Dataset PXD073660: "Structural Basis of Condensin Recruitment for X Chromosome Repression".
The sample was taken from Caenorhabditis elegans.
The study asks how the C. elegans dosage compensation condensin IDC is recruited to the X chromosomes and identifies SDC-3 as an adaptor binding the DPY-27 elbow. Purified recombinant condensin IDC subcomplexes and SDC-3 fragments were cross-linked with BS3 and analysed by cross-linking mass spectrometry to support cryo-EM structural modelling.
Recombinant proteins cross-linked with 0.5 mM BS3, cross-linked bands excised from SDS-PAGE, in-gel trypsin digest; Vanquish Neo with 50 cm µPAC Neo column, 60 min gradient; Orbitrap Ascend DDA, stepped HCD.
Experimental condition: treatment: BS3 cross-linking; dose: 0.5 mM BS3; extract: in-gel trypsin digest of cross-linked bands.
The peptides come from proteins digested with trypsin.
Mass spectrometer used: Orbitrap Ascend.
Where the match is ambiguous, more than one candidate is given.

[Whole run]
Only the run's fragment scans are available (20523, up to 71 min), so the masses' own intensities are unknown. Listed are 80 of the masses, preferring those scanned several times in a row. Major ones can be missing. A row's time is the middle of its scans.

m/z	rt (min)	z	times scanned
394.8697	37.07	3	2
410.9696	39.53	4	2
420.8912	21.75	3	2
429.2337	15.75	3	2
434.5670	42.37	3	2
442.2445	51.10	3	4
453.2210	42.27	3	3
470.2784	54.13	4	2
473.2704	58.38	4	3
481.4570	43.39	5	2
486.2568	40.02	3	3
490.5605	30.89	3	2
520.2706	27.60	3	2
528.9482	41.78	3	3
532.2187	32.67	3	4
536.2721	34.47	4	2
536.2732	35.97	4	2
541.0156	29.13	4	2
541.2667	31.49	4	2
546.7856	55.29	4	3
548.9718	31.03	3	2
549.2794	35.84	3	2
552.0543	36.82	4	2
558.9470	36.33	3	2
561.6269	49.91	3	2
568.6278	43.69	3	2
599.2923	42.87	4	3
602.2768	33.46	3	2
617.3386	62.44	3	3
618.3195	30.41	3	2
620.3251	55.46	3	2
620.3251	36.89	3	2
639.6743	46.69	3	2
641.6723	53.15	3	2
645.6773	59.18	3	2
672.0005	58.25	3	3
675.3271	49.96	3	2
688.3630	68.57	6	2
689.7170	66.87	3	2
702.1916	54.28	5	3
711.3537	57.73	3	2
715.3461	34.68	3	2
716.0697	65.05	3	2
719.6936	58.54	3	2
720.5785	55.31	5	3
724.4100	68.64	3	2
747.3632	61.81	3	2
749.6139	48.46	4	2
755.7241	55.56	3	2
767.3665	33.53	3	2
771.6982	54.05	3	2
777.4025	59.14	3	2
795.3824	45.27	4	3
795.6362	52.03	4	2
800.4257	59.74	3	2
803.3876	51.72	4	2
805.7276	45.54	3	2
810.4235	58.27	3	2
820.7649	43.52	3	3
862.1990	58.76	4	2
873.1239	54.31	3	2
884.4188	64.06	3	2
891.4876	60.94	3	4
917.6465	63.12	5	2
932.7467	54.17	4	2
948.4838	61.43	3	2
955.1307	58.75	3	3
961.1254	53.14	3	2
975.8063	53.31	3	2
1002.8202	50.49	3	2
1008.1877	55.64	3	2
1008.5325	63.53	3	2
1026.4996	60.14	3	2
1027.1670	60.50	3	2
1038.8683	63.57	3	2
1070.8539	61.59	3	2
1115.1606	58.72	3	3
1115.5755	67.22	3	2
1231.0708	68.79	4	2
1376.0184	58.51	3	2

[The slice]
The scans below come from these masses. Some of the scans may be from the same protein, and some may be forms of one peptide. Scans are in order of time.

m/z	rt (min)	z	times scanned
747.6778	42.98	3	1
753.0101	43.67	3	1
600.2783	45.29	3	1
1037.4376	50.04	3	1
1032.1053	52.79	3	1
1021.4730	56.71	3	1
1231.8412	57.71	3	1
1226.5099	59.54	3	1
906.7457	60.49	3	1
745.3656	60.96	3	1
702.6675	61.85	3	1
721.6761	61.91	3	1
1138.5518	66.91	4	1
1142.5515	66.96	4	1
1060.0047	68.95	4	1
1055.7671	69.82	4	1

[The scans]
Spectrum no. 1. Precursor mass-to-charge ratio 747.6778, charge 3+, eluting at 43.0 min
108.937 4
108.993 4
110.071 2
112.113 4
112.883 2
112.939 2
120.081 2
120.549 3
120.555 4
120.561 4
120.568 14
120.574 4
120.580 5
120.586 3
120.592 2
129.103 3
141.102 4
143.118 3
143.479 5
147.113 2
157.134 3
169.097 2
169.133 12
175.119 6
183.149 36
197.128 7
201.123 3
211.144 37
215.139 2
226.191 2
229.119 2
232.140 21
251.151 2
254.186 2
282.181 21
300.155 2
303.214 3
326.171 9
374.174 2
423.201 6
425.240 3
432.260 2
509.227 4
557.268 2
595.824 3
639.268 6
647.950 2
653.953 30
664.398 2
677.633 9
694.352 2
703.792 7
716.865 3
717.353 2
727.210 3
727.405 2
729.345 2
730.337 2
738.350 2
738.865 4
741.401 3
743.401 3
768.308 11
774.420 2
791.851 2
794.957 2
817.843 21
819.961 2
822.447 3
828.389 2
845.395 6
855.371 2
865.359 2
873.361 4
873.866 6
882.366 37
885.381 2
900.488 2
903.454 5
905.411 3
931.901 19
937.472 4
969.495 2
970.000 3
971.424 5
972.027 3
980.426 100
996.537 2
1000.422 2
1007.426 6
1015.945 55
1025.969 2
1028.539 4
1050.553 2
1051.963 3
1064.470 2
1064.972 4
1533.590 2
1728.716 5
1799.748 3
Shortlist:
* [Delta:H(2)C(2)]-LAAPVEVEEMEGDNNRNDGR (70%)
* another sequence or form (30%)
From: Condensin complex subunit dpy-26 (dpy-26, G5EGE9), if the peptide is right
Marked peaks: y1+ 175.119 | y2+ 232.140 | y7+ 845.395 | y7++ 423.201 | y9++ 509.227 | y11++ 639.268 | y12++ 703.792 | y13++ 768.308 | y14++ 817.843 | y15++ 882.366 | y16++ 931.901 | y17++ 980.426 | y17+++ 653.953 | y18++ 1015.945 | y18+++ 677.633 | b2+ 211.144 | b3+ 282.181 | y5-H2O++ 300.155 | y9-NH3+ 1000.422 | y15-H2O++ 873.361 | y17-H2O++ 971.424 | y18-NH3++ 1007.426 | a1+ 112.113 | a2+ 183.149 | a3+ 254.186 | internal AP-CO 141.102 | internal AP 169.097 | internal PV-CO 169.133 | internal PV 197.128 | internal VE-CO 201.123 | internal VE 229.119 | internal PVE 326.171 | internal PVEV 425.240 | y15-H2O++ isotope 873.866

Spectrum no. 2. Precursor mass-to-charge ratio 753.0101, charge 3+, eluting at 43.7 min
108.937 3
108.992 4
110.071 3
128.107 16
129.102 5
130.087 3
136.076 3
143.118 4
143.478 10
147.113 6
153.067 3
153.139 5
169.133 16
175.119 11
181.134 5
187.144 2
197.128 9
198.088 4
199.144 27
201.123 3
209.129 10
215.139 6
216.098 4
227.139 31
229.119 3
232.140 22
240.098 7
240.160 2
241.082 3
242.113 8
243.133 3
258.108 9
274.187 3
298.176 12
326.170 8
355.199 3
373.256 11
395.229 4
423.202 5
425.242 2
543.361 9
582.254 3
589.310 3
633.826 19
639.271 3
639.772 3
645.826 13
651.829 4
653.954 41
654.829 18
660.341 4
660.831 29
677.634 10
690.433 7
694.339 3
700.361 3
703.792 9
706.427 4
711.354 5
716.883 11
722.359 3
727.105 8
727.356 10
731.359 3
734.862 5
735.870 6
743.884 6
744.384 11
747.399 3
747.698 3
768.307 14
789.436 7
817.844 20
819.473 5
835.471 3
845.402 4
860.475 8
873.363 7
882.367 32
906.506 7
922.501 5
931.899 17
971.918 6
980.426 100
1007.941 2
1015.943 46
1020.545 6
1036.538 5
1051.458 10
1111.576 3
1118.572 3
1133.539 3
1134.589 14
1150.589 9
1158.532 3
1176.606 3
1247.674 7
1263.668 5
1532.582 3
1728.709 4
Shortlist:
* [Acetyl]-LAAPVEVEEMEGDNNRNDGR (80%)
* another sequence or form (20%)
From: Condensin complex subunit dpy-26 (dpy-26, G5EGE9), if the peptide is right
Marked peaks: y1+ 175.119 | y2+ 232.140 | y6+ 731.359 | y7+ 845.402 | y7++ 423.202 | y11++ 639.271 | y12++ 703.792 | y13++ 768.307 | y14++ 817.844 | y15++ 882.367 | y16++ 931.899 | y17++ 980.426 | y17+++ 653.954 | y18++ 1015.943 | y18+++ 677.634 | y19++ 1051.458 | b2+ 227.139 | b3+ 298.176 | b4+ 395.229 | y15-H2O++ 873.363 | y17-NH3++ 971.918 | b2-H2O+ 209.129 | a1+ 128.107 | a2+ 199.144 | internal PV-CO 169.133 | internal PV 197.128 | internal VE-CO 201.123 | internal VE 229.119 | internal PVE 326.170 | internal PVEV 425.242 | y11++ isotope 639.772

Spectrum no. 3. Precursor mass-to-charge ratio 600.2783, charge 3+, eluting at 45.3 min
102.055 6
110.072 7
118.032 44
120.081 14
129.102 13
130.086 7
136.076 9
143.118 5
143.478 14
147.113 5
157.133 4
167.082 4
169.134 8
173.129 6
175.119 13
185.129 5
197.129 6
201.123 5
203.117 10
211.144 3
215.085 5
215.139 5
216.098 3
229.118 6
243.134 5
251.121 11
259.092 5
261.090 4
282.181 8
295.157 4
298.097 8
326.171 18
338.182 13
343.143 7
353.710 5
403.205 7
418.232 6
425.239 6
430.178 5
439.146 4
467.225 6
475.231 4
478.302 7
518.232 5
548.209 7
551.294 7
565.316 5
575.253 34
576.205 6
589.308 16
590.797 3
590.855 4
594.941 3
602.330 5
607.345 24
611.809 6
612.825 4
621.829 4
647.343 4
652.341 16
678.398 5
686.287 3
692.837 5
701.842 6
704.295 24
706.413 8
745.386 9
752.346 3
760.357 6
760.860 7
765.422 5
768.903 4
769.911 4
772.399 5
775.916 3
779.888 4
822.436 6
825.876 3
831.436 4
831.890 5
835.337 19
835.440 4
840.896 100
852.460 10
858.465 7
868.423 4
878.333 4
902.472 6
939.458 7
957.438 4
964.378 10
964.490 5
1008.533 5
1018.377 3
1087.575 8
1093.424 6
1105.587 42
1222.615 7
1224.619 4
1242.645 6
Shortlist:
* [Delta:H(2)C(2)]-LAAPVEVEEMEGDNNR (80%)
* another sequence or form (20%)
From: Condensin complex subunit dpy-26 (dpy-26, G5EGE9), if the peptide is right
Marked peaks: y1+ 175.119 | y3+ 403.205 | y4+ 518.232 | y5+ 575.253 | y6+ 704.295 | y7+ 835.337 | y8+ 964.378 | y9+ 1093.424 | b2+ 211.144 | b3+ 282.181 | b5+ 478.302 | b6+ 607.345 | b7+ 706.413 | b9+ 964.490 | y6-H2O+ 686.287 | internal PVE 326.171 | internal PVEV 425.239 | immonium E 102.055

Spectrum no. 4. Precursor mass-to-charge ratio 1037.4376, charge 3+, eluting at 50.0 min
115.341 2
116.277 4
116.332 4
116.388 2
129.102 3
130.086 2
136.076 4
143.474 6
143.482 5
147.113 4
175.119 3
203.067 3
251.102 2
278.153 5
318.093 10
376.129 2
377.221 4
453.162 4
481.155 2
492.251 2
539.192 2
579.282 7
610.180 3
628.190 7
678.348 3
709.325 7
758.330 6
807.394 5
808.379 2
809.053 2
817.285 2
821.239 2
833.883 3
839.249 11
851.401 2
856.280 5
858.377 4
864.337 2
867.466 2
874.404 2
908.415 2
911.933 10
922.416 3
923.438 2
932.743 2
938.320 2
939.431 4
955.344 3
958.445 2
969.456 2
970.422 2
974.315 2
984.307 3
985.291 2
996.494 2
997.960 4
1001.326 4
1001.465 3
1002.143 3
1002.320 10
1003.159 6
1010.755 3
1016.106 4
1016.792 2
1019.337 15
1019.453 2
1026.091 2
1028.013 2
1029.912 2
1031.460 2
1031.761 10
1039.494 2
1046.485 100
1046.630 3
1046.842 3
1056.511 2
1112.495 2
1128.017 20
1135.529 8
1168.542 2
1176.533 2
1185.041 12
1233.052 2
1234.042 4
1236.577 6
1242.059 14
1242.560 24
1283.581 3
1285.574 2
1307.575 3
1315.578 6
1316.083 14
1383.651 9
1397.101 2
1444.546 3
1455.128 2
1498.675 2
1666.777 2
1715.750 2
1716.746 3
Shortlist:
* SDDYM[Oxidation]NNYPGDRPADFTVNDEVSDVMK (99%)
From: Condensin complex subunit dpy-26 (dpy-26, G5EGE9)
Marked peaks: y1+ 147.113 | y2+ 278.153 | y3+ 377.221 | y4+ 492.251 | y5+ 579.282 | y6+ 678.348 | y7+ 807.394 | y8+ 922.416 | y10+ 1135.529 | y11+ 1236.577 | y12+ 1383.651 | y13+ 1498.675 | y15+ 1666.777 | y15++ 833.883 | y16++ 911.933 | y17++ 969.456 | y18++ 997.960 | y19++ 1046.485 | y20++ 1128.017 | y21++ 1185.041 | y22++ 1242.059 | y23++ 1315.578 | y24++ 1397.101 | b2+ 203.067 | b3+ 318.093 | b4+ 481.155 | b5+ 628.190 | b7+ 856.280 | b8+ 1019.337 | b12+ 1444.546 | b15++ 864.337 | y1-H2O+ 129.102 | y1-NH3+ 130.086 | y21-NH3++ 1176.533 | y22-H2O++ 1233.052 | y23-CH4SO++ 1283.581 | b5-H2O+ 610.180 | b7-NH3+ 839.249 | b8-CH4SO+ 955.344 | b8-H2O+ 1001.326 | b8-NH3+ 1002.320 | a4+ 453.162 | prec-CH4SO+++ 1016.106 | prec-NH3+++ 1031.761 | internal M[Oxidation]NN 376.129 | internal YM[Oxidation]NN 539.192 | immonium Y 136.076 | y22++ isotope 1242.560 | y23++ isotope 1316.083

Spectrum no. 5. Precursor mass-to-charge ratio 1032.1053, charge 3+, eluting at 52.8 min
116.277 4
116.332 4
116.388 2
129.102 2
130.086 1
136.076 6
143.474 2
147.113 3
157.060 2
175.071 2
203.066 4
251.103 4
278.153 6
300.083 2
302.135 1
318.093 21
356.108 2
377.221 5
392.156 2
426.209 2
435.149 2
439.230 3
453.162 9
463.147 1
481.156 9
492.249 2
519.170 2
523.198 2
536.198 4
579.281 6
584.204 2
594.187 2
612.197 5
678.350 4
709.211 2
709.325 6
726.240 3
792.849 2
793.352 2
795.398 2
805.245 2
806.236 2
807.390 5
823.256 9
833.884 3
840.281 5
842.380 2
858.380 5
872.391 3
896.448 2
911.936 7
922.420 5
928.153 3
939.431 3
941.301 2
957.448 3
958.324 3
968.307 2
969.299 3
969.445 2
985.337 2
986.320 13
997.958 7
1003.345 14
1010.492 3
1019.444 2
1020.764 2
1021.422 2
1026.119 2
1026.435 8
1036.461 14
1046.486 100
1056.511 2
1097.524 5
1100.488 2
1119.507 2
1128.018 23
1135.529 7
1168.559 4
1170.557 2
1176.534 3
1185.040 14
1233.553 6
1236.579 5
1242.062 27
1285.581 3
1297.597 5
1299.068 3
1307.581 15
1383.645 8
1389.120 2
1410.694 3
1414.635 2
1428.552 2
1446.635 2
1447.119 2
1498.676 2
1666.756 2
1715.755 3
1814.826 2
Compared with scan 4, the neutral mass is about 16.00 Da lighter. The peaks in common include that scan's y15++, y16++, y17++, y18++, y19++, y20++, y21++ and y22++. Shifted by that mass, divided by the ion's charge: that scan's b5+ to 612.197, b7+ to 840.281, b8+ to 1003.345, b12+ to 1428.552, y23++ to 1307.581.
Shortlist:
* SDDYMNNYPGDRPADFTVNDEVSDVMK (99%)
From: Condensin complex subunit dpy-26 (dpy-26, G5EGE9)
Marked peaks: y1+ 147.113 | y2+ 278.153 | y3+ 377.221 | y4+ 492.249 | y5+ 579.281 | y6+ 678.350 | y7+ 807.390 | y8+ 922.420 | y9+ 1036.461 | y10+ 1135.529 | y11+ 1236.579 | y12+ 1383.645 | y13+ 1498.676 | y15+ 1666.756 | y15++ 833.884 | y16++ 911.936 | y17++ 969.445 | y18++ 997.958 | y19++ 1046.486 | y20++ 1128.018 | y21++ 1185.040 | y22++ 1242.062 | y23++ 1307.581 | y24++ 1389.120 | y25++ 1446.635 | b2+ 203.066 | b3+ 318.093 | b4+ 481.156 | b5+ 612.197 | b6+ 726.240 | b7+ 840.281 | b8+ 1003.345 | b12+ 1428.552 | y1-H2O+ 129.102 | y1-NH3+ 130.086 | y9-NH3+ 1019.444 | y20-NH3++ 1119.507 | y21-NH3++ 1176.534 | y22-NH3++ 1233.553 | y23-NH3++ 1299.068 | b3-H2O+ 300.083 | b4-H2O+ 463.147 | b5-H2O+ 594.187 | b6-NH3+ 709.211 | b7-NH3+ 823.256 | b8-H2O+ 985.337 | b8-NH3+ 986.320 | b18-NH3++ 1021.422 | a2+ 175.071 | a4+ 453.162 | a5+ 584.204 | prec-NH3+++ 1026.435 | internal VSD 302.135 | internal NNY 392.156 | internal PGDR 426.209 | internal YMNN 523.198 | immonium Y 136.076

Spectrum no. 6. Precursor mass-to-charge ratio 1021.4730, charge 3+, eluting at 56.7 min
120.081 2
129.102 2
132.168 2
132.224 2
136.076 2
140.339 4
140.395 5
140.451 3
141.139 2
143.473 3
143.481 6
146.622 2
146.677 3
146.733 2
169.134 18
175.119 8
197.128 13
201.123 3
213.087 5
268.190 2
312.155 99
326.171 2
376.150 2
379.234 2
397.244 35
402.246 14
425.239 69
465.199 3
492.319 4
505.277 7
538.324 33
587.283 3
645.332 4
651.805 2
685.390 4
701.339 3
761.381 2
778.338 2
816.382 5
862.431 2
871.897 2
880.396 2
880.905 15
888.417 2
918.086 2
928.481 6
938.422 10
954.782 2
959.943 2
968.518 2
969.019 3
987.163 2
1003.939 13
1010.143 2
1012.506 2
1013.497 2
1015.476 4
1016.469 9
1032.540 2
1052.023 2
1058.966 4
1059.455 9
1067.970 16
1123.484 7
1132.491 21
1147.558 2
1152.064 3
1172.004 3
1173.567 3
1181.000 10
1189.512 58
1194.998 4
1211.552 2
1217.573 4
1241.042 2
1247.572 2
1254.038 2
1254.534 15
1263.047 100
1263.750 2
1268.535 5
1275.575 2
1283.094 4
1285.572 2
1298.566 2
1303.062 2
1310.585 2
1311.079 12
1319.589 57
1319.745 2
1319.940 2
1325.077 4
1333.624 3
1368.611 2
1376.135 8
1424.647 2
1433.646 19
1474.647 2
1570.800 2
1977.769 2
Shortlist:
* [Delta:H(2)C(2)]-VADILFNEQMDETEVEERNEQDVQR (90%)
From: Condensin complex subunit dpy-26 (dpy-26, G5EGE9)
Marked peaks: y1+ 175.119 | y3+ 402.246 | y5+ 645.332 | y7+ 888.417 | y9+ 1173.567 | y9++ 587.283 | y10++ 651.805 | y11++ 701.339 | y13++ 816.382 | y14++ 880.905 | y15++ 938.422 | y16++ 1003.939 | y17++ 1067.970 | y18++ 1132.491 | y19++ 1189.512 | y20++ 1263.047 | y21++ 1319.589 | y22++ 1376.135 | y23++ 1433.646 | b2+ 197.128 | b3+ 312.155 | b4+ 425.239 | b5+ 538.324 | b6+ 685.390 | b8+ 928.481 | y14-H2O++ 871.897 | y17-H2O++ 1058.966 | y17-NH3++ 1059.455 | y18-H2O++ 1123.484 | y19-NH3++ 1181.000 | y20-H2O++ 1254.038 | y20-NH3++ 1254.534 | y21-H2O++ 1310.585 | y21-NH3++ 1311.079 | y23-H2O++ 1424.647 | b11-NH3+ 1285.572 | a2+ 169.134 | a4+ 397.244 | prec-H2O+++ 1015.476 | immonium F 120.081

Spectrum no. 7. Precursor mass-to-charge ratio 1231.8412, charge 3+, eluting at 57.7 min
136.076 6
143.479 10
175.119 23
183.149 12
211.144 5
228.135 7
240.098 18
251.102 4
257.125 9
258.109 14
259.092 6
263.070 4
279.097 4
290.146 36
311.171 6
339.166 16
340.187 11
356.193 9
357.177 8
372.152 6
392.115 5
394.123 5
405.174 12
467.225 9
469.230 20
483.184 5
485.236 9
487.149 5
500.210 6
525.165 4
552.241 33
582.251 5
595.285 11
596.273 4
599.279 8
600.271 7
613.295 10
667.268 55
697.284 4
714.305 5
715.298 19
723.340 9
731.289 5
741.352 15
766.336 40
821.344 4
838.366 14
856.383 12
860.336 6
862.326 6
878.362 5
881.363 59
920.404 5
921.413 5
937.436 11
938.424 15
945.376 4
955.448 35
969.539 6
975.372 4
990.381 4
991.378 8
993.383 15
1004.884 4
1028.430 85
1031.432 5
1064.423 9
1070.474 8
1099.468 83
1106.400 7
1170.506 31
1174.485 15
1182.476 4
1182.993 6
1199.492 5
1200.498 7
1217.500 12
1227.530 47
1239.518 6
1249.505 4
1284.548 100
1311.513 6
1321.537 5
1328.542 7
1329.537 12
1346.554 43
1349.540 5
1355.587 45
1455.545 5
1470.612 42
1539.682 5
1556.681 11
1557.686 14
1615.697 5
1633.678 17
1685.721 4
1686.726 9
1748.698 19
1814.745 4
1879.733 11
Shortlist:
* EQVQQQDVDM[Oxidation]EPIEEMDYDAGGAAFDVDFDDR (99%)
From: Condensin complex subunit dpy-26 (dpy-26, G5EGE9)
Marked peaks: y1+ 175.119 | y2+ 290.146 | y3+ 405.174 | y4+ 552.241 | y5+ 667.268 | y6+ 766.336 | y7+ 881.363 | y8+ 1028.430 | y9+ 1099.468 | y10+ 1170.506 | y11+ 1227.530 | y12+ 1284.548 | y13+ 1355.587 | y14+ 1470.612 | y15+ 1633.678 | y16+ 1748.698 | y17+ 1879.733 | y21++ 1174.485 | b2+ 258.109 | b3+ 357.177 | b4+ 485.236 | b5+ 613.295 | b6+ 741.352 | b7+ 856.383 | b8+ 955.448 | b9+ 1070.474 | b10+ 1217.500 | b11+ 1346.554 | b13+ 1556.681 | b14+ 1685.721 | b2-H2O+ 240.098 | b3-H2O+ 339.166 | b4-H2O+ 467.225 | b5-H2O+ 595.285 | b6-H2O+ 723.340 | b7-H2O+ 838.366 | b8-H2O+ 937.436 | b8-NH3+ 938.424 | b10-H2O+ 1199.492 | b11-H2O+ 1328.542 | b11-NH3+ 1329.537 | internal PI-CO 183.149 | internal PI 211.144 | internal QV 228.135 | internal DY-CO 251.102 | internal QQ 257.125 | internal EE 259.092 | internal DM[Oxidation] 263.070 | internal DY 279.097 | internal EPI 340.187 | internal QVQ 356.193 | internal QQD 372.152 | internal DM[Oxidation]E 392.115 | internal DYD 394.123 | internal EPIE 469.230 | internal QQQD 500.210 | internal MDYD 525.165 | internal PIEEM 600.271 | internal PIEEMD 715.298 | immonium Y 136.076 | b10-H2O+ isotope 1200.498 | b13+ isotope 1557.686 | b14+ isotope 1686.726

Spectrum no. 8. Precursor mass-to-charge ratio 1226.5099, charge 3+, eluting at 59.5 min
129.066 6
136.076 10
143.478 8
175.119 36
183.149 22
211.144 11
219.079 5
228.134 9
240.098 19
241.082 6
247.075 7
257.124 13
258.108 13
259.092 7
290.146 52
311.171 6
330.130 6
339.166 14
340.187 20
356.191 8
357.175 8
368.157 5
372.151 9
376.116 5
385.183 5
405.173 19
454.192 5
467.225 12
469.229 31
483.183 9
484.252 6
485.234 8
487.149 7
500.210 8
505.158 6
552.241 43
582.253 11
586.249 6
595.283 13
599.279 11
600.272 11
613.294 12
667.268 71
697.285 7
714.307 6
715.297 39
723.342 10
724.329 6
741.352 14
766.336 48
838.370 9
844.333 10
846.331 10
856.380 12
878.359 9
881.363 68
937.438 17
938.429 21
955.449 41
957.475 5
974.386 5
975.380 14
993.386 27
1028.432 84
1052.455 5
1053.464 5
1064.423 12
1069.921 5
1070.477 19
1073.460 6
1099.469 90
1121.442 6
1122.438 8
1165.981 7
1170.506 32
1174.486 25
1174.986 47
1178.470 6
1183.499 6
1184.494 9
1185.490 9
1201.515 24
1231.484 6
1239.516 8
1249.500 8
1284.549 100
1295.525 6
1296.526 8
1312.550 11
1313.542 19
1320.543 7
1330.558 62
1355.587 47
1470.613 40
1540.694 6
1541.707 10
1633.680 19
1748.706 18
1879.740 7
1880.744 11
Compared with scan 7, this peptide measures about 15.99 Da lighter. Shared peaks include scan 7's y10+, y12+, y13+, y14+, y15+, y16+, y17+ and y21++. Moved by the same mass: that scan's b10+ to 1201.515, b11+ to 1330.558, b13+ to 1540.694.
Shortlist:
* EQVQQQDVDMEPIEEMDYDAGGAAFDVDFDDR (99%)
From: Condensin complex subunit dpy-26 (dpy-26, G5EGE9)
Marked peaks: y1+ 175.119 | y2+ 290.146 | y3+ 405.173 | y4+ 552.241 | y5+ 667.268 | y6+ 766.336 | y7+ 881.363 | y8+ 1028.432 | y9+ 1099.469 | y10+ 1170.506 | y12+ 1284.549 | y13+ 1355.587 | y14+ 1470.613 | y15+ 1633.680 | y16+ 1748.706 | y17+ 1879.740 | y21++ 1174.486 | b2+ 258.108 | b3+ 357.175 | b4+ 485.234 | b5+ 613.294 | b6+ 741.352 | b7+ 856.380 | b8+ 955.449 | b9+ 1070.477 | b10+ 1201.515 | b11+ 1330.558 | b13+ 1540.694 | y21-NH3++ 1165.981 | y23-H2O++ 1295.525 | b2-H2O+ 240.098 | b2-NH3+ 241.082 | b3-H2O+ 339.166 | b4-H2O+ 467.225 | b5-H2O+ 595.283 | b6-H2O+ 723.342 | b6-NH3+ 724.329 | b7-H2O+ 838.370 | b8-H2O+ 937.438 | b8-NH3+ 938.429 | b9-H2O+ 1052.455 | b10-H2O+ 1183.499 | b10-NH3+ 1184.494 | b11-H2O+ 1312.550 | b11-NH3+ 1313.542 | internal AG 129.066 | internal PI-CO 183.149 | internal PI 211.144 | internal DM-CO 219.079 | internal QV 228.134 | internal DM 247.075 | internal QQ 257.124 | internal EE 259.092 | internal DVD 330.130 | internal EPI 340.187 | internal QVQ 356.191 | internal QQD 372.151 | internal DME 376.116 | internal QQQ 385.183 | internal EPIE 469.229 | internal QVQQ 484.252 | internal QQQD 500.210 | internal EEMD 505.158 | internal PIEEM 600.272 | internal PIEEMD 715.297 | immonium Y 136.076 | b9-H2O+ isotope 1053.464 | y21++ isotope 1174.986 | b10-NH3+ isotope 1185.490 | b13+ isotope 1541.707 | y17+ isotope 1880.744

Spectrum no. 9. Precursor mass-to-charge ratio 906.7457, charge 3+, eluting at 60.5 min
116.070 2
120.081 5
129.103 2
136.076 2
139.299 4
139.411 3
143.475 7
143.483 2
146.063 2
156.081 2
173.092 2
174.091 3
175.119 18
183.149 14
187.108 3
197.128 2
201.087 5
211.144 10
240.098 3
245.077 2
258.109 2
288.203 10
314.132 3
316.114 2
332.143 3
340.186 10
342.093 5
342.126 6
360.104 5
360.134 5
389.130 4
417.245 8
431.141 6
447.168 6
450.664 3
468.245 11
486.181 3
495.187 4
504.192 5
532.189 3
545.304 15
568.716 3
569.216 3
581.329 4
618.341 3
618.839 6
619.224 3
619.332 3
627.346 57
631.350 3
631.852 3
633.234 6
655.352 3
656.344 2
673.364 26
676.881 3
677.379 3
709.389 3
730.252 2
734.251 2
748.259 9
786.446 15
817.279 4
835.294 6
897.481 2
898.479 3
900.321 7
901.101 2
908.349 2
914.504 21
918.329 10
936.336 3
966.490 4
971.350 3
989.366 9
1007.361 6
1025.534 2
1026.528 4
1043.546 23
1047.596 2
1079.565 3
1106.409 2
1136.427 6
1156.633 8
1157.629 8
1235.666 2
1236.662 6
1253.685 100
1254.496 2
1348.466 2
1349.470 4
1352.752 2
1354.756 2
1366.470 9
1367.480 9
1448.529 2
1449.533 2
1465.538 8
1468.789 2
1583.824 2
Shortlist:
* [Delta:H(2)C(2)]-M[Oxidation]WSGEDSTAEDDVPLEQIQQEIR (45%)
* [Delta:H(2)C(2)]-MW[Oxidation]SGEDSTAEDDVPLEQIQQEIR (30%)
* another sequence or form (25%)
From: Condensin complex subunit dpy-26 (dpy-26, G5EGE9), if the peptide is right
Marked peaks for the leading candidate: y1+ 175.119 | y2+ 288.203 | y3+ 417.245 | y4+ 545.304 | y5+ 673.364 | y6+ 786.446 | y7+ 914.504 | y8+ 1043.546 | y9+ 1156.633 | y10+ 1253.685 | y10++ 627.346 | y11+ 1352.752 | y11++ 676.881 | b2+ 360.134 | b3+ 447.168 | b4+ 504.192 | b5+ 633.234 | b6+ 748.259 | b7+ 835.294 | b8+ 936.336 | b10+ 1136.427 | b12+ 1366.470 | b13+ 1465.538 | y5-H2O+ 655.352 | y7-NH3+ 897.481 | y8-H2O+ 1025.534 | y8-NH3+ 1026.528 | y10-H2O+ 1235.666 | y10-NH3+ 1236.662 | y10-H2O++ 618.341 | b2-H2O+ 342.126 | b4-H2O+ 486.181 | b6-H2O+ 730.252 | b7-H2O+ 817.279 | b8-H2O+ 918.329 | b9-H2O+ 989.366 | b12-H2O+ 1348.466 | a1+ 146.063 | a2+ 332.143 | a8+ 908.349 | internal TA 173.092 | internal PL-CO 183.149 | internal VP 197.128 | internal AE 201.087 | internal PL 211.144 | internal EQ-H2O 240.098 | internal ED 245.077 | internal EQ 258.109 | internal AED 316.114 | internal PLE 340.186 | internal EDD-H2O 342.093 | internal EDD 360.104 | internal SGED 389.130 | internal AEDD 431.141 | internal PLEQ 468.245 | internal PLEQI 581.329 | internal PLEQIQ 709.389 | y11++ isotope 677.379 | y9+ isotope 1157.629 | b12+ isotope 1367.480

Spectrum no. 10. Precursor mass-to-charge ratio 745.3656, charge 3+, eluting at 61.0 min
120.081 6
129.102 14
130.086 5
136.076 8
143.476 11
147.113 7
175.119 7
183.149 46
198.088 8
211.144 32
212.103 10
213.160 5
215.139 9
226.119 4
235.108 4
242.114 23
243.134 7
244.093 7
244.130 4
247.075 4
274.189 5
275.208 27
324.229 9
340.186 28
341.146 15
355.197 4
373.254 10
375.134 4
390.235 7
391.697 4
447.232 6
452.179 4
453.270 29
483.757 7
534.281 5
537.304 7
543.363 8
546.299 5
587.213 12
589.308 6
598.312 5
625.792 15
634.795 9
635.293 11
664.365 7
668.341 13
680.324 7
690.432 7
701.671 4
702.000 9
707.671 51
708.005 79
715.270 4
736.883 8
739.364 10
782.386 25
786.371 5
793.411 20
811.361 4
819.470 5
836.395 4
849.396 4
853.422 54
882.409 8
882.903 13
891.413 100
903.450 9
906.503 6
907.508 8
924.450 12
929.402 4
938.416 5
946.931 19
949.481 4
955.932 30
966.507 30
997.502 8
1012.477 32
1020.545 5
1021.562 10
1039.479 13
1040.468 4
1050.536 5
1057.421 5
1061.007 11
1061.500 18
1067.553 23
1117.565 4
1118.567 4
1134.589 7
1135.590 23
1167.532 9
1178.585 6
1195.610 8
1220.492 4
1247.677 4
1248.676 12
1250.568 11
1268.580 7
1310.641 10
Shortlist:
* LPIEPNEMDQTLANMFDKK (99%)
From: Condensin complex subunit dpy-26 (dpy-26, G5EGE9)
Marked peaks: y1+ 147.113 | y2+ 275.208 | y3+ 390.235 | y4+ 537.304 | y5+ 668.341 | y6+ 782.386 | y6++ 391.697 | y7+ 853.422 | y8+ 966.507 | y8++ 483.757 | y9+ 1067.553 | y9++ 534.281 | y10+ 1195.610 | y10++ 598.312 | y11+ 1310.641 | y15++ 891.413 | y16++ 955.932 | y17++ 1012.477 | y18++ 1061.007 | y18+++ 707.671 | b2+ 211.144 | b3+ 324.229 | b4+ 453.270 | b6+ 664.365 | b7+ 793.411 | b8+ 924.450 | b9+ 1039.479 | b10+ 1167.532 | b11+ 1268.580 | y1-H2O+ 129.102 | y1-NH3+ 130.086 | y7-NH3+ 836.395 | y8-NH3+ 949.481 | y9-NH3+ 1050.536 | y10-NH3+ 1178.585 | y10-H2O++ 589.308 | y15-H2O++ 882.409 | y15-NH3++ 882.903 | y16-H2O++ 946.931 | b11-H2O+ 1250.568 | a2+ 183.149 | prec-H2O+++ 739.364 | internal PN 212.103 | internal TL 215.139 | internal IE 243.134 | internal NE 244.093 | internal DK 244.130 | internal MD 247.075 | internal PIE 340.186 | internal EPN 341.146 | internal NEM 375.134 | internal PNEMD 587.213 | internal PIEPNE 680.324 | internal PNEMDQ 715.270 | immonium F 120.081 | y18+++ isotope 708.005 | y18++ isotope 1061.500

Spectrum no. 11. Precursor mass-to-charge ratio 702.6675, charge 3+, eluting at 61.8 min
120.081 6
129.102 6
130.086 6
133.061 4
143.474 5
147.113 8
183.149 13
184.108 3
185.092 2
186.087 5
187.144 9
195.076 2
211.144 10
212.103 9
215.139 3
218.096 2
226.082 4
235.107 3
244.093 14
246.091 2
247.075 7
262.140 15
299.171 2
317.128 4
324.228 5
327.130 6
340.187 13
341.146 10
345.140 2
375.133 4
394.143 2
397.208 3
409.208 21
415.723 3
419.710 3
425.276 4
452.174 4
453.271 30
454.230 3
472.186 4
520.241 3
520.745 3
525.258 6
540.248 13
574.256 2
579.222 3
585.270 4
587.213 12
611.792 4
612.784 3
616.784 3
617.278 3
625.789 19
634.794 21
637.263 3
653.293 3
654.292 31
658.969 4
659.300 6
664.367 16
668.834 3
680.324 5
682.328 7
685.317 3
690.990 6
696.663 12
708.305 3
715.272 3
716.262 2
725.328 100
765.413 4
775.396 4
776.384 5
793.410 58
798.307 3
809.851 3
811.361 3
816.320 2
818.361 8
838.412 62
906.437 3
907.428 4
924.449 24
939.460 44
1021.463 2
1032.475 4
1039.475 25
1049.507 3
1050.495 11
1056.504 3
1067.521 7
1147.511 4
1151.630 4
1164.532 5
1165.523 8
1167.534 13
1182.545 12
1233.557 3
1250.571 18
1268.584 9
Against scan 10, this peptide measures about 128.09 Da lighter. The peaks in common include that scan's b4+, b6+, b7+, b8+, b9+, b10+, b11+ and y1+. Shifted by that mass: that scan's y3+ to 262.140 (y2+ here), y4+ to 409.208 (y3+ here), y5+ to 540.248 (y4+ here), y6+ to 654.292 (y5+ here), y7+ to 725.328 (y6+ here).
Shortlist:
* LPIEPNEMDQTLANMFDK (95%)
From: Condensin complex subunit dpy-26 (dpy-26, G5EGE9)
Marked peaks: y1+ 147.113 | y2+ 262.140 | y3+ 409.208 | y4+ 540.248 | y5+ 654.292 | y6+ 725.328 | y7+ 838.412 | y7++ 419.710 | y8+ 939.460 | y9+ 1067.521 | y10+ 1182.545 | b2+ 211.144 | b3+ 324.228 | b4+ 453.271 | b6+ 664.367 | b7+ 793.410 | b8+ 924.449 | b9+ 1039.475 | b10+ 1167.534 | b11+ 1268.584 | y1-H2O+ 129.102 | y1-NH3+ 130.086 | y5-NH3+ 637.263 | y6-NH3+ 708.305 | y9-H2O+ 1049.507 | y9-NH3+ 1050.495 | y9-H2O++ 525.258 | y10-H2O+ 1164.532 | y10-NH3+ 1165.523 | y14-H2O++ 818.361 | b7-H2O+ 775.396 | b7-NH3+ 776.384 | b8-H2O+ 906.437 | b8-NH3+ 907.428 | b9-H2O+ 1021.463 | b11-H2O+ 1250.571 | a2+ 183.149 | a4+ 425.276 | a7+ 765.413 | prec-H2O+++ 696.663 | internal PN-CO 184.108 | internal AN 186.087 | internal TL-CO 187.144 | internal PN 212.103 | internal TL 215.139 | internal NM-CO 218.096 | internal NE-H2O 226.082 | internal NE 244.093 | internal NM 246.091 | internal MD 247.075 | internal LAN 299.171 | internal ANM 317.128 | internal DQT-H2O 327.130 | internal PIE 340.187 | internal EPN 341.146 | internal DQT 345.140 | internal NEM 375.133 | internal MFD 394.143 | internal IEPN 454.230 | internal PNEM 472.186 | internal PNEMD 587.213 | internal PIEPNE 680.324 | internal PNEMDQ 715.272 | immonium F 120.081

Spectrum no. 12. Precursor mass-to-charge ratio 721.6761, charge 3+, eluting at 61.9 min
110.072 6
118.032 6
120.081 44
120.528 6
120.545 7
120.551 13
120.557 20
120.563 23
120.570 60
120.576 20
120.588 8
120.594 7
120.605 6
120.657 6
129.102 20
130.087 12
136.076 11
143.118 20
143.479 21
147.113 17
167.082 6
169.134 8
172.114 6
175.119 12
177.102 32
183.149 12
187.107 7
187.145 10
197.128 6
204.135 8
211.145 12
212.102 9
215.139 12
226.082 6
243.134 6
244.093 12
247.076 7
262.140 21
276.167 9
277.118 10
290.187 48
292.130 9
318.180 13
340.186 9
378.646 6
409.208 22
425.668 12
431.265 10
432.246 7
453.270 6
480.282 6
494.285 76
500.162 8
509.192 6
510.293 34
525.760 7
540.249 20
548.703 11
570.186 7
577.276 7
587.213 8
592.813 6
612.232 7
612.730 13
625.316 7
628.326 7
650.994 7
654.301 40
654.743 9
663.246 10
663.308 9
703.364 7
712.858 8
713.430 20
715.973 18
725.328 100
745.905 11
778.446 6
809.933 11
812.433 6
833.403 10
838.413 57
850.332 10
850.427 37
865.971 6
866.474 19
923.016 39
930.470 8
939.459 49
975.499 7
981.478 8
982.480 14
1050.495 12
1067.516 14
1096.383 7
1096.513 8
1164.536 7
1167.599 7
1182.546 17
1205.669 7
Shortlist:
* LPIE[Carbamidomethyl]PNEMDQTLANMFDK (45%)
* LPIEPNE[Carbamidomethyl]MDQTLANMFDK (20%)
* [Carbamidomethyl]-LPIEPNEMDQTLANMFDK (5%)
* another sequence or form (30%)
From: Condensin complex subunit dpy-26 (dpy-26, G5EGE9), if the peptide is right
Marked peaks for the leading candidate: y1+ 147.113 | y2+ 262.140 | y3+ 409.208 | y4+ 540.249 | y5+ 654.301 | y6+ 725.328 | y7+ 838.413 | y8+ 939.459 | y9+ 1067.516 | y10+ 1182.546 | b2+ 211.145 | b4+ 510.293 | b7+ 850.427 | b8+ 981.478 | b9+ 1096.513 | y1-H2O+ 129.102 | y1-NH3+ 130.087 | y9-NH3+ 1050.495 | y10-H2O+ 1164.536 | b7-NH3+ 833.403 | a2+ 183.149 | internal PNEMD 587.213 | immonium F 120.081

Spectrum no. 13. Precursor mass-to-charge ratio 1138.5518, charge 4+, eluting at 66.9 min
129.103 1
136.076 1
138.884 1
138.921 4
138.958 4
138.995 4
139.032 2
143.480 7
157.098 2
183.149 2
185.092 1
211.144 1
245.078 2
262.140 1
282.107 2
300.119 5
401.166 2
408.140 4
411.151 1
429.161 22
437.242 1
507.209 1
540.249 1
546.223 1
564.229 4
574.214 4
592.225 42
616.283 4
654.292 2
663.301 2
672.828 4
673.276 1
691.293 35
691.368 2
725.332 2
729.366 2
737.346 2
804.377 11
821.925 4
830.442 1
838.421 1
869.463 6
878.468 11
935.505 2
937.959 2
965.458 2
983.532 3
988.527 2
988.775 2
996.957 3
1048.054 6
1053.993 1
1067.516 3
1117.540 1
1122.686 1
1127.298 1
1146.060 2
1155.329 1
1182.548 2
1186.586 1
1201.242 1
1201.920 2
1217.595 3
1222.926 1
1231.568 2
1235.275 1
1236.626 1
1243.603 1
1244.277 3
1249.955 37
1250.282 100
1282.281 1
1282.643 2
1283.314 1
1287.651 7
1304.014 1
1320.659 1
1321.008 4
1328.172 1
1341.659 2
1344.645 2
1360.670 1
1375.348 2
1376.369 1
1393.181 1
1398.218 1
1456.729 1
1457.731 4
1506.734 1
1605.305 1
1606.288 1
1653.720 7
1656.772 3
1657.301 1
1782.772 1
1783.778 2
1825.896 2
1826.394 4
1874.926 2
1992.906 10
Shortlist:
* [Delta:H(2)C(2)]-ASDEYVLPPLEANDLDEHLIGKLPIEPNEMDQTLANMFDK (40%)
* another sequence or form (60%)
From: Condensin complex subunit dpy-26 (dpy-26, G5EGE9), if the peptide is right
Marked peaks: y2+ 262.140 | y4+ 540.249 | y5+ 654.292 | y6+ 725.332 | y7+ 838.421 | y9+ 1067.516 | y10+ 1182.548 | y14+ 1653.720 | y15+ 1782.772 | y17+ 1992.906 | y17++ 996.957 | y19++ 1117.540 | y20++ 1146.060 | y32++ 1825.896 | y32+++ 1217.595 | y33+++ 1249.955 | y34+++ 1287.651 | y35+++ 1320.659 | b2+ 185.092 | b3+ 300.119 | b4+ 429.161 | b5+ 592.225 | b6+ 691.293 | b7+ 804.377 | y1-H2O+ 129.103 | b3-H2O+ 282.107 | b4-H2O+ 411.151 | b5-H2O+ 574.214 | b6-H2O+ 673.276 | a2+ 157.098 | a4+ 401.166 | a5+ 564.229 | a6+ 663.301 | internal LP-CO 183.149 | internal LP 211.144 | internal DE 245.078 | internal DEY 408.140 | internal PPLE 437.242 | internal DEYV 507.209 | immonium Y 136.076 | y33+++ isotope 1250.282 | y15+ isotope 1783.778 | y32++ isotope 1826.394

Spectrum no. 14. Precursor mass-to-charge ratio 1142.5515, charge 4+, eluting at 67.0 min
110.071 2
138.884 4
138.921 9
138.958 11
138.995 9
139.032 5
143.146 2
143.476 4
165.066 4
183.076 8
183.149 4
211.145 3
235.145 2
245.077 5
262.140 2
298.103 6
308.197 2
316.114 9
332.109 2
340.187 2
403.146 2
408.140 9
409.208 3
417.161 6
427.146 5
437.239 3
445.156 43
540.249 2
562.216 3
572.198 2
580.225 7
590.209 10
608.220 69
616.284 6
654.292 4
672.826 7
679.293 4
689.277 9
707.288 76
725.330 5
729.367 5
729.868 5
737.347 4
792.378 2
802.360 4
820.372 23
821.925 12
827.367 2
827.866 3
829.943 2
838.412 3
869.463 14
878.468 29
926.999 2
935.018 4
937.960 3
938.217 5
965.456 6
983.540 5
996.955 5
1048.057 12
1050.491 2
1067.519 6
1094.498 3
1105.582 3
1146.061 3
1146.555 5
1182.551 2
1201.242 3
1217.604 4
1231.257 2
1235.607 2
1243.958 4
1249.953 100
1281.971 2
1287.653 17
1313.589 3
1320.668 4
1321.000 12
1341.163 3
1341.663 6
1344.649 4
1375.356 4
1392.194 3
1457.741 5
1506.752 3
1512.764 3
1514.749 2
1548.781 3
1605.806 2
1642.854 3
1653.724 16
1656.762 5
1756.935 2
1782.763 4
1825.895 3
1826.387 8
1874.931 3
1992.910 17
Compared with scan 11, this peptide measures about 2461.20 Da heavier. Recurring here: scan 11's y2+, y3+, y4+, y5+, y6+, y7+, y9+ and y10+.
Shortlist:
* [Acetyl]-ASDEYVLPPLEANDLDEHLIGKLPIEPNEMDQTLANMFDK (90%)
From: Condensin complex subunit dpy-26 (dpy-26, G5EGE9)
Marked peaks: y2+ 262.140 | y3+ 409.208 | y4+ 540.249 | y5+ 654.292 | y6+ 725.330 | y7+ 838.412 | y9+ 1067.519 | y10+ 1182.551 | y11+ 1313.589 | y14+ 1653.724 | y14++ 827.367 | y15+ 1782.763 | y17+ 1992.910 | y17++ 996.955 | y20++ 1146.061 | y24++ 1392.194 | y32++ 1825.895 | y32+++ 1217.604 | y33+++ 1249.953 | y34+++ 1287.653 | y35+++ 1320.668 | b3+ 316.114 | b4+ 445.156 | b5+ 608.220 | b6+ 707.288 | b7+ 820.372 | b26++ 1457.741 | y9-NH3+ 1050.491 | b2-H2O+ 183.076 | b3-H2O+ 298.103 | b4-H2O+ 427.146 | b5-H2O+ 590.209 | b6-H2O+ 689.277 | b7-H2O+ 802.360 | a4+ 417.161 | a5+ 580.225 | a6+ 679.293 | a7+ 792.378 | internal LP-CO 183.149 | internal LP 211.145 | internal DE 245.077 | internal LPP 308.197 | internal SDE 332.109 | internal PLE 340.187 | internal DEY 408.140 | internal PPLE 437.239 | immonium H 110.071 | y14++ isotope 827.866 | y20++ isotope 1146.555 | y35+++ isotope 1321.000 | y32++ isotope 1826.387

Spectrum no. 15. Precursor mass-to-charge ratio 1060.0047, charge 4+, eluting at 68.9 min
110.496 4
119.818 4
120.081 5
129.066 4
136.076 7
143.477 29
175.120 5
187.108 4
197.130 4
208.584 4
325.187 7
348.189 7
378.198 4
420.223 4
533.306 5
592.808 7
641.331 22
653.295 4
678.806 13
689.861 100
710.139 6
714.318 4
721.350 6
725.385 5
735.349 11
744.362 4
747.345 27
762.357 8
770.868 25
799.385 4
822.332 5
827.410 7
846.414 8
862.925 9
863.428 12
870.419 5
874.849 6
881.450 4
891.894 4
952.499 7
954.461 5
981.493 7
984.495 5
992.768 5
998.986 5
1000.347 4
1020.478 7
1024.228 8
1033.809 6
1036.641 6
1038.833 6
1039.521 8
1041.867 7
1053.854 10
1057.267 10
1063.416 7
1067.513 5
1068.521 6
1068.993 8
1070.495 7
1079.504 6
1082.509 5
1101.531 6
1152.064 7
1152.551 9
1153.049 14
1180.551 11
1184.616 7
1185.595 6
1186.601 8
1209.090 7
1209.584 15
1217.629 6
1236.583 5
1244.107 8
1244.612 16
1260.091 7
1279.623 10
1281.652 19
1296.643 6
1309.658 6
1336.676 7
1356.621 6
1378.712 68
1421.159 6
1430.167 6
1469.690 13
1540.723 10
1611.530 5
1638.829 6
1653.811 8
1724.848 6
Shortlist:
* NEQDVQRELEDIALAADEVAELM[Oxidation]TSAPPPQLVGPSAEMR via the M+1 peak (90%)
From: Condensin complex subunit dpy-26 (dpy-26, G5EGE9)
Marked peaks: y1+ 175.120 | y7+ 747.345 | y8+ 846.414 | y11+ 1184.616 | y11++ 592.808 | y12+ 1281.652 | y12++ 641.331 | y13+ 1378.712 | y13++ 689.861 | y14++ 725.385 | b6+ 714.318 | b7+ 870.419 | b11+ 1356.621 | b11++ 678.806 | b12+ 1469.690 | b12++ 735.349 | b13+ 1540.723 | b13++ 770.868 | b14+ 1653.811 | b14++ 827.410 | b15+ 1724.848 | b15++ 862.925 | b18++ 1020.478 | b13-NH3++ 762.357 | b26-NH3++ 1421.159 | internal PPPQ 420.223 | internal PPPQL 533.306 | b15++ isotope 863.428

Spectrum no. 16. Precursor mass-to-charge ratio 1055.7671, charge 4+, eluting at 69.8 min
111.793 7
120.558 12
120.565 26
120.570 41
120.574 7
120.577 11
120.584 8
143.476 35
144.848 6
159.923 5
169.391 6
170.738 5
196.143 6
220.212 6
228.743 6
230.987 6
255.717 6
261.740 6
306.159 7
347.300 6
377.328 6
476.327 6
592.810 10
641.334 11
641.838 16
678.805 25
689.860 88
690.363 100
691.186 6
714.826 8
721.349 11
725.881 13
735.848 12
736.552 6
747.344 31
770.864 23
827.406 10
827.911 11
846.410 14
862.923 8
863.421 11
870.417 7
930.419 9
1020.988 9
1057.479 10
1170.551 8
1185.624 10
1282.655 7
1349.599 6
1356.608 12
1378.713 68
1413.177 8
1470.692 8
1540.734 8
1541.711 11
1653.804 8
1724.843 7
Shortlist:
* NEQDVQRELEDIALAADEVAELMTSAPPPQLVGPSAEMR (90%)
From: Condensin complex subunit dpy-26 (dpy-26, G5EGE9)
Marked peaks: y2+ 306.159 | y7+ 747.344 | y8+ 846.410 | y11++ 592.810 | y12++ 641.334 | y13+ 1378.713 | y13++ 689.860 | b11+ 1356.608 | b11++ 678.805 | b13+ 1540.734 | b13++ 770.864 | b14+ 1653.804 | b14++ 827.406 | b15+ 1724.843 | b15++ 862.923 | y12++ isotope 641.838 | y13++ isotope 690.363 | b14++ isotope 827.911 | b15++ isotope 863.421

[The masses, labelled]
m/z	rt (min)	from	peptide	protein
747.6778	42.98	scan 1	[Delta:H(2)C(2)]-LAAPVEVEEMEGDNNRNDGR (uncertain)	dpy-26, if the peptide is right
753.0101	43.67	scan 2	[Acetyl]-LAAPVEVEEMEGDNNRNDGR (uncertain)	dpy-26, if the peptide is right
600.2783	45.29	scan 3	[Delta:H(2)C(2)]-LAAPVEVEEMEGDNNR (uncertain)	dpy-26, if the peptide is right
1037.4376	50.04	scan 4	SDDYM[Oxidation]NNYPGDRPADFTVNDEVSDVMK	dpy-26
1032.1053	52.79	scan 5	SDDYMNNYPGDRPADFTVNDEVSDVMK	dpy-26
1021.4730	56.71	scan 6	[Delta:H(2)C(2)]-VADILFNEQMDETEVEERNEQDVQR	dpy-26
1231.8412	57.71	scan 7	EQVQQQDVDM[Oxidation]EPIEEMDYDAGGAAFDVDFDDR	dpy-26
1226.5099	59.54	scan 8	EQVQQQDVDMEPIEEMDYDAGGAAFDVDFDDR	dpy-26
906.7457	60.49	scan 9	[Delta:H(2)C(2)]-M[Oxidation]WSGEDSTAEDDVPLEQIQQEIR (only a guess)	dpy-26, if the peptide is right
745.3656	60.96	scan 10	LPIEPNEMDQTLANMFDKK	dpy-26
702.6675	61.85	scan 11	LPIEPNEMDQTLANMFDK	dpy-26
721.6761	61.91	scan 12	LPIE[Carbamidomethyl]PNEMDQTLANMFDK (only a guess)	dpy-26, if the peptide is right
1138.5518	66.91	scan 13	[Delta:H(2)C(2)]-ASDEYVLPPLEANDLDEHLIGKLPIEPNEMDQTLANMFDK (only a guess)	dpy-26, if the peptide is right
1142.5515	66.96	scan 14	[Acetyl]-ASDEYVLPPLEANDLDEHLIGKLPIEPNEMDQTLANMFDK	dpy-26
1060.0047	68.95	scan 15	NEQDVQRELEDIALAADEVAELM[Oxidation]TSAPPPQLVGPSAEMR via the M+1 peak	dpy-26
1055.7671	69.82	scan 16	NEQDVQRELEDIALAADEVAELMTSAPPPQLVGPSAEMR	dpy-26

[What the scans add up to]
- Scans 4, 5, 6, 7, 8, 10, 11, 14, 15 and 16: 7 peptides of Condensin complex subunit dpy-26 (dpy-26, G5EGE9). These scans cover residues 444-484, 583-609, 633-664 and 685-741 of its 1263 residues. Scans 1, 2, 3, 9, 12 and 13 may belong here too.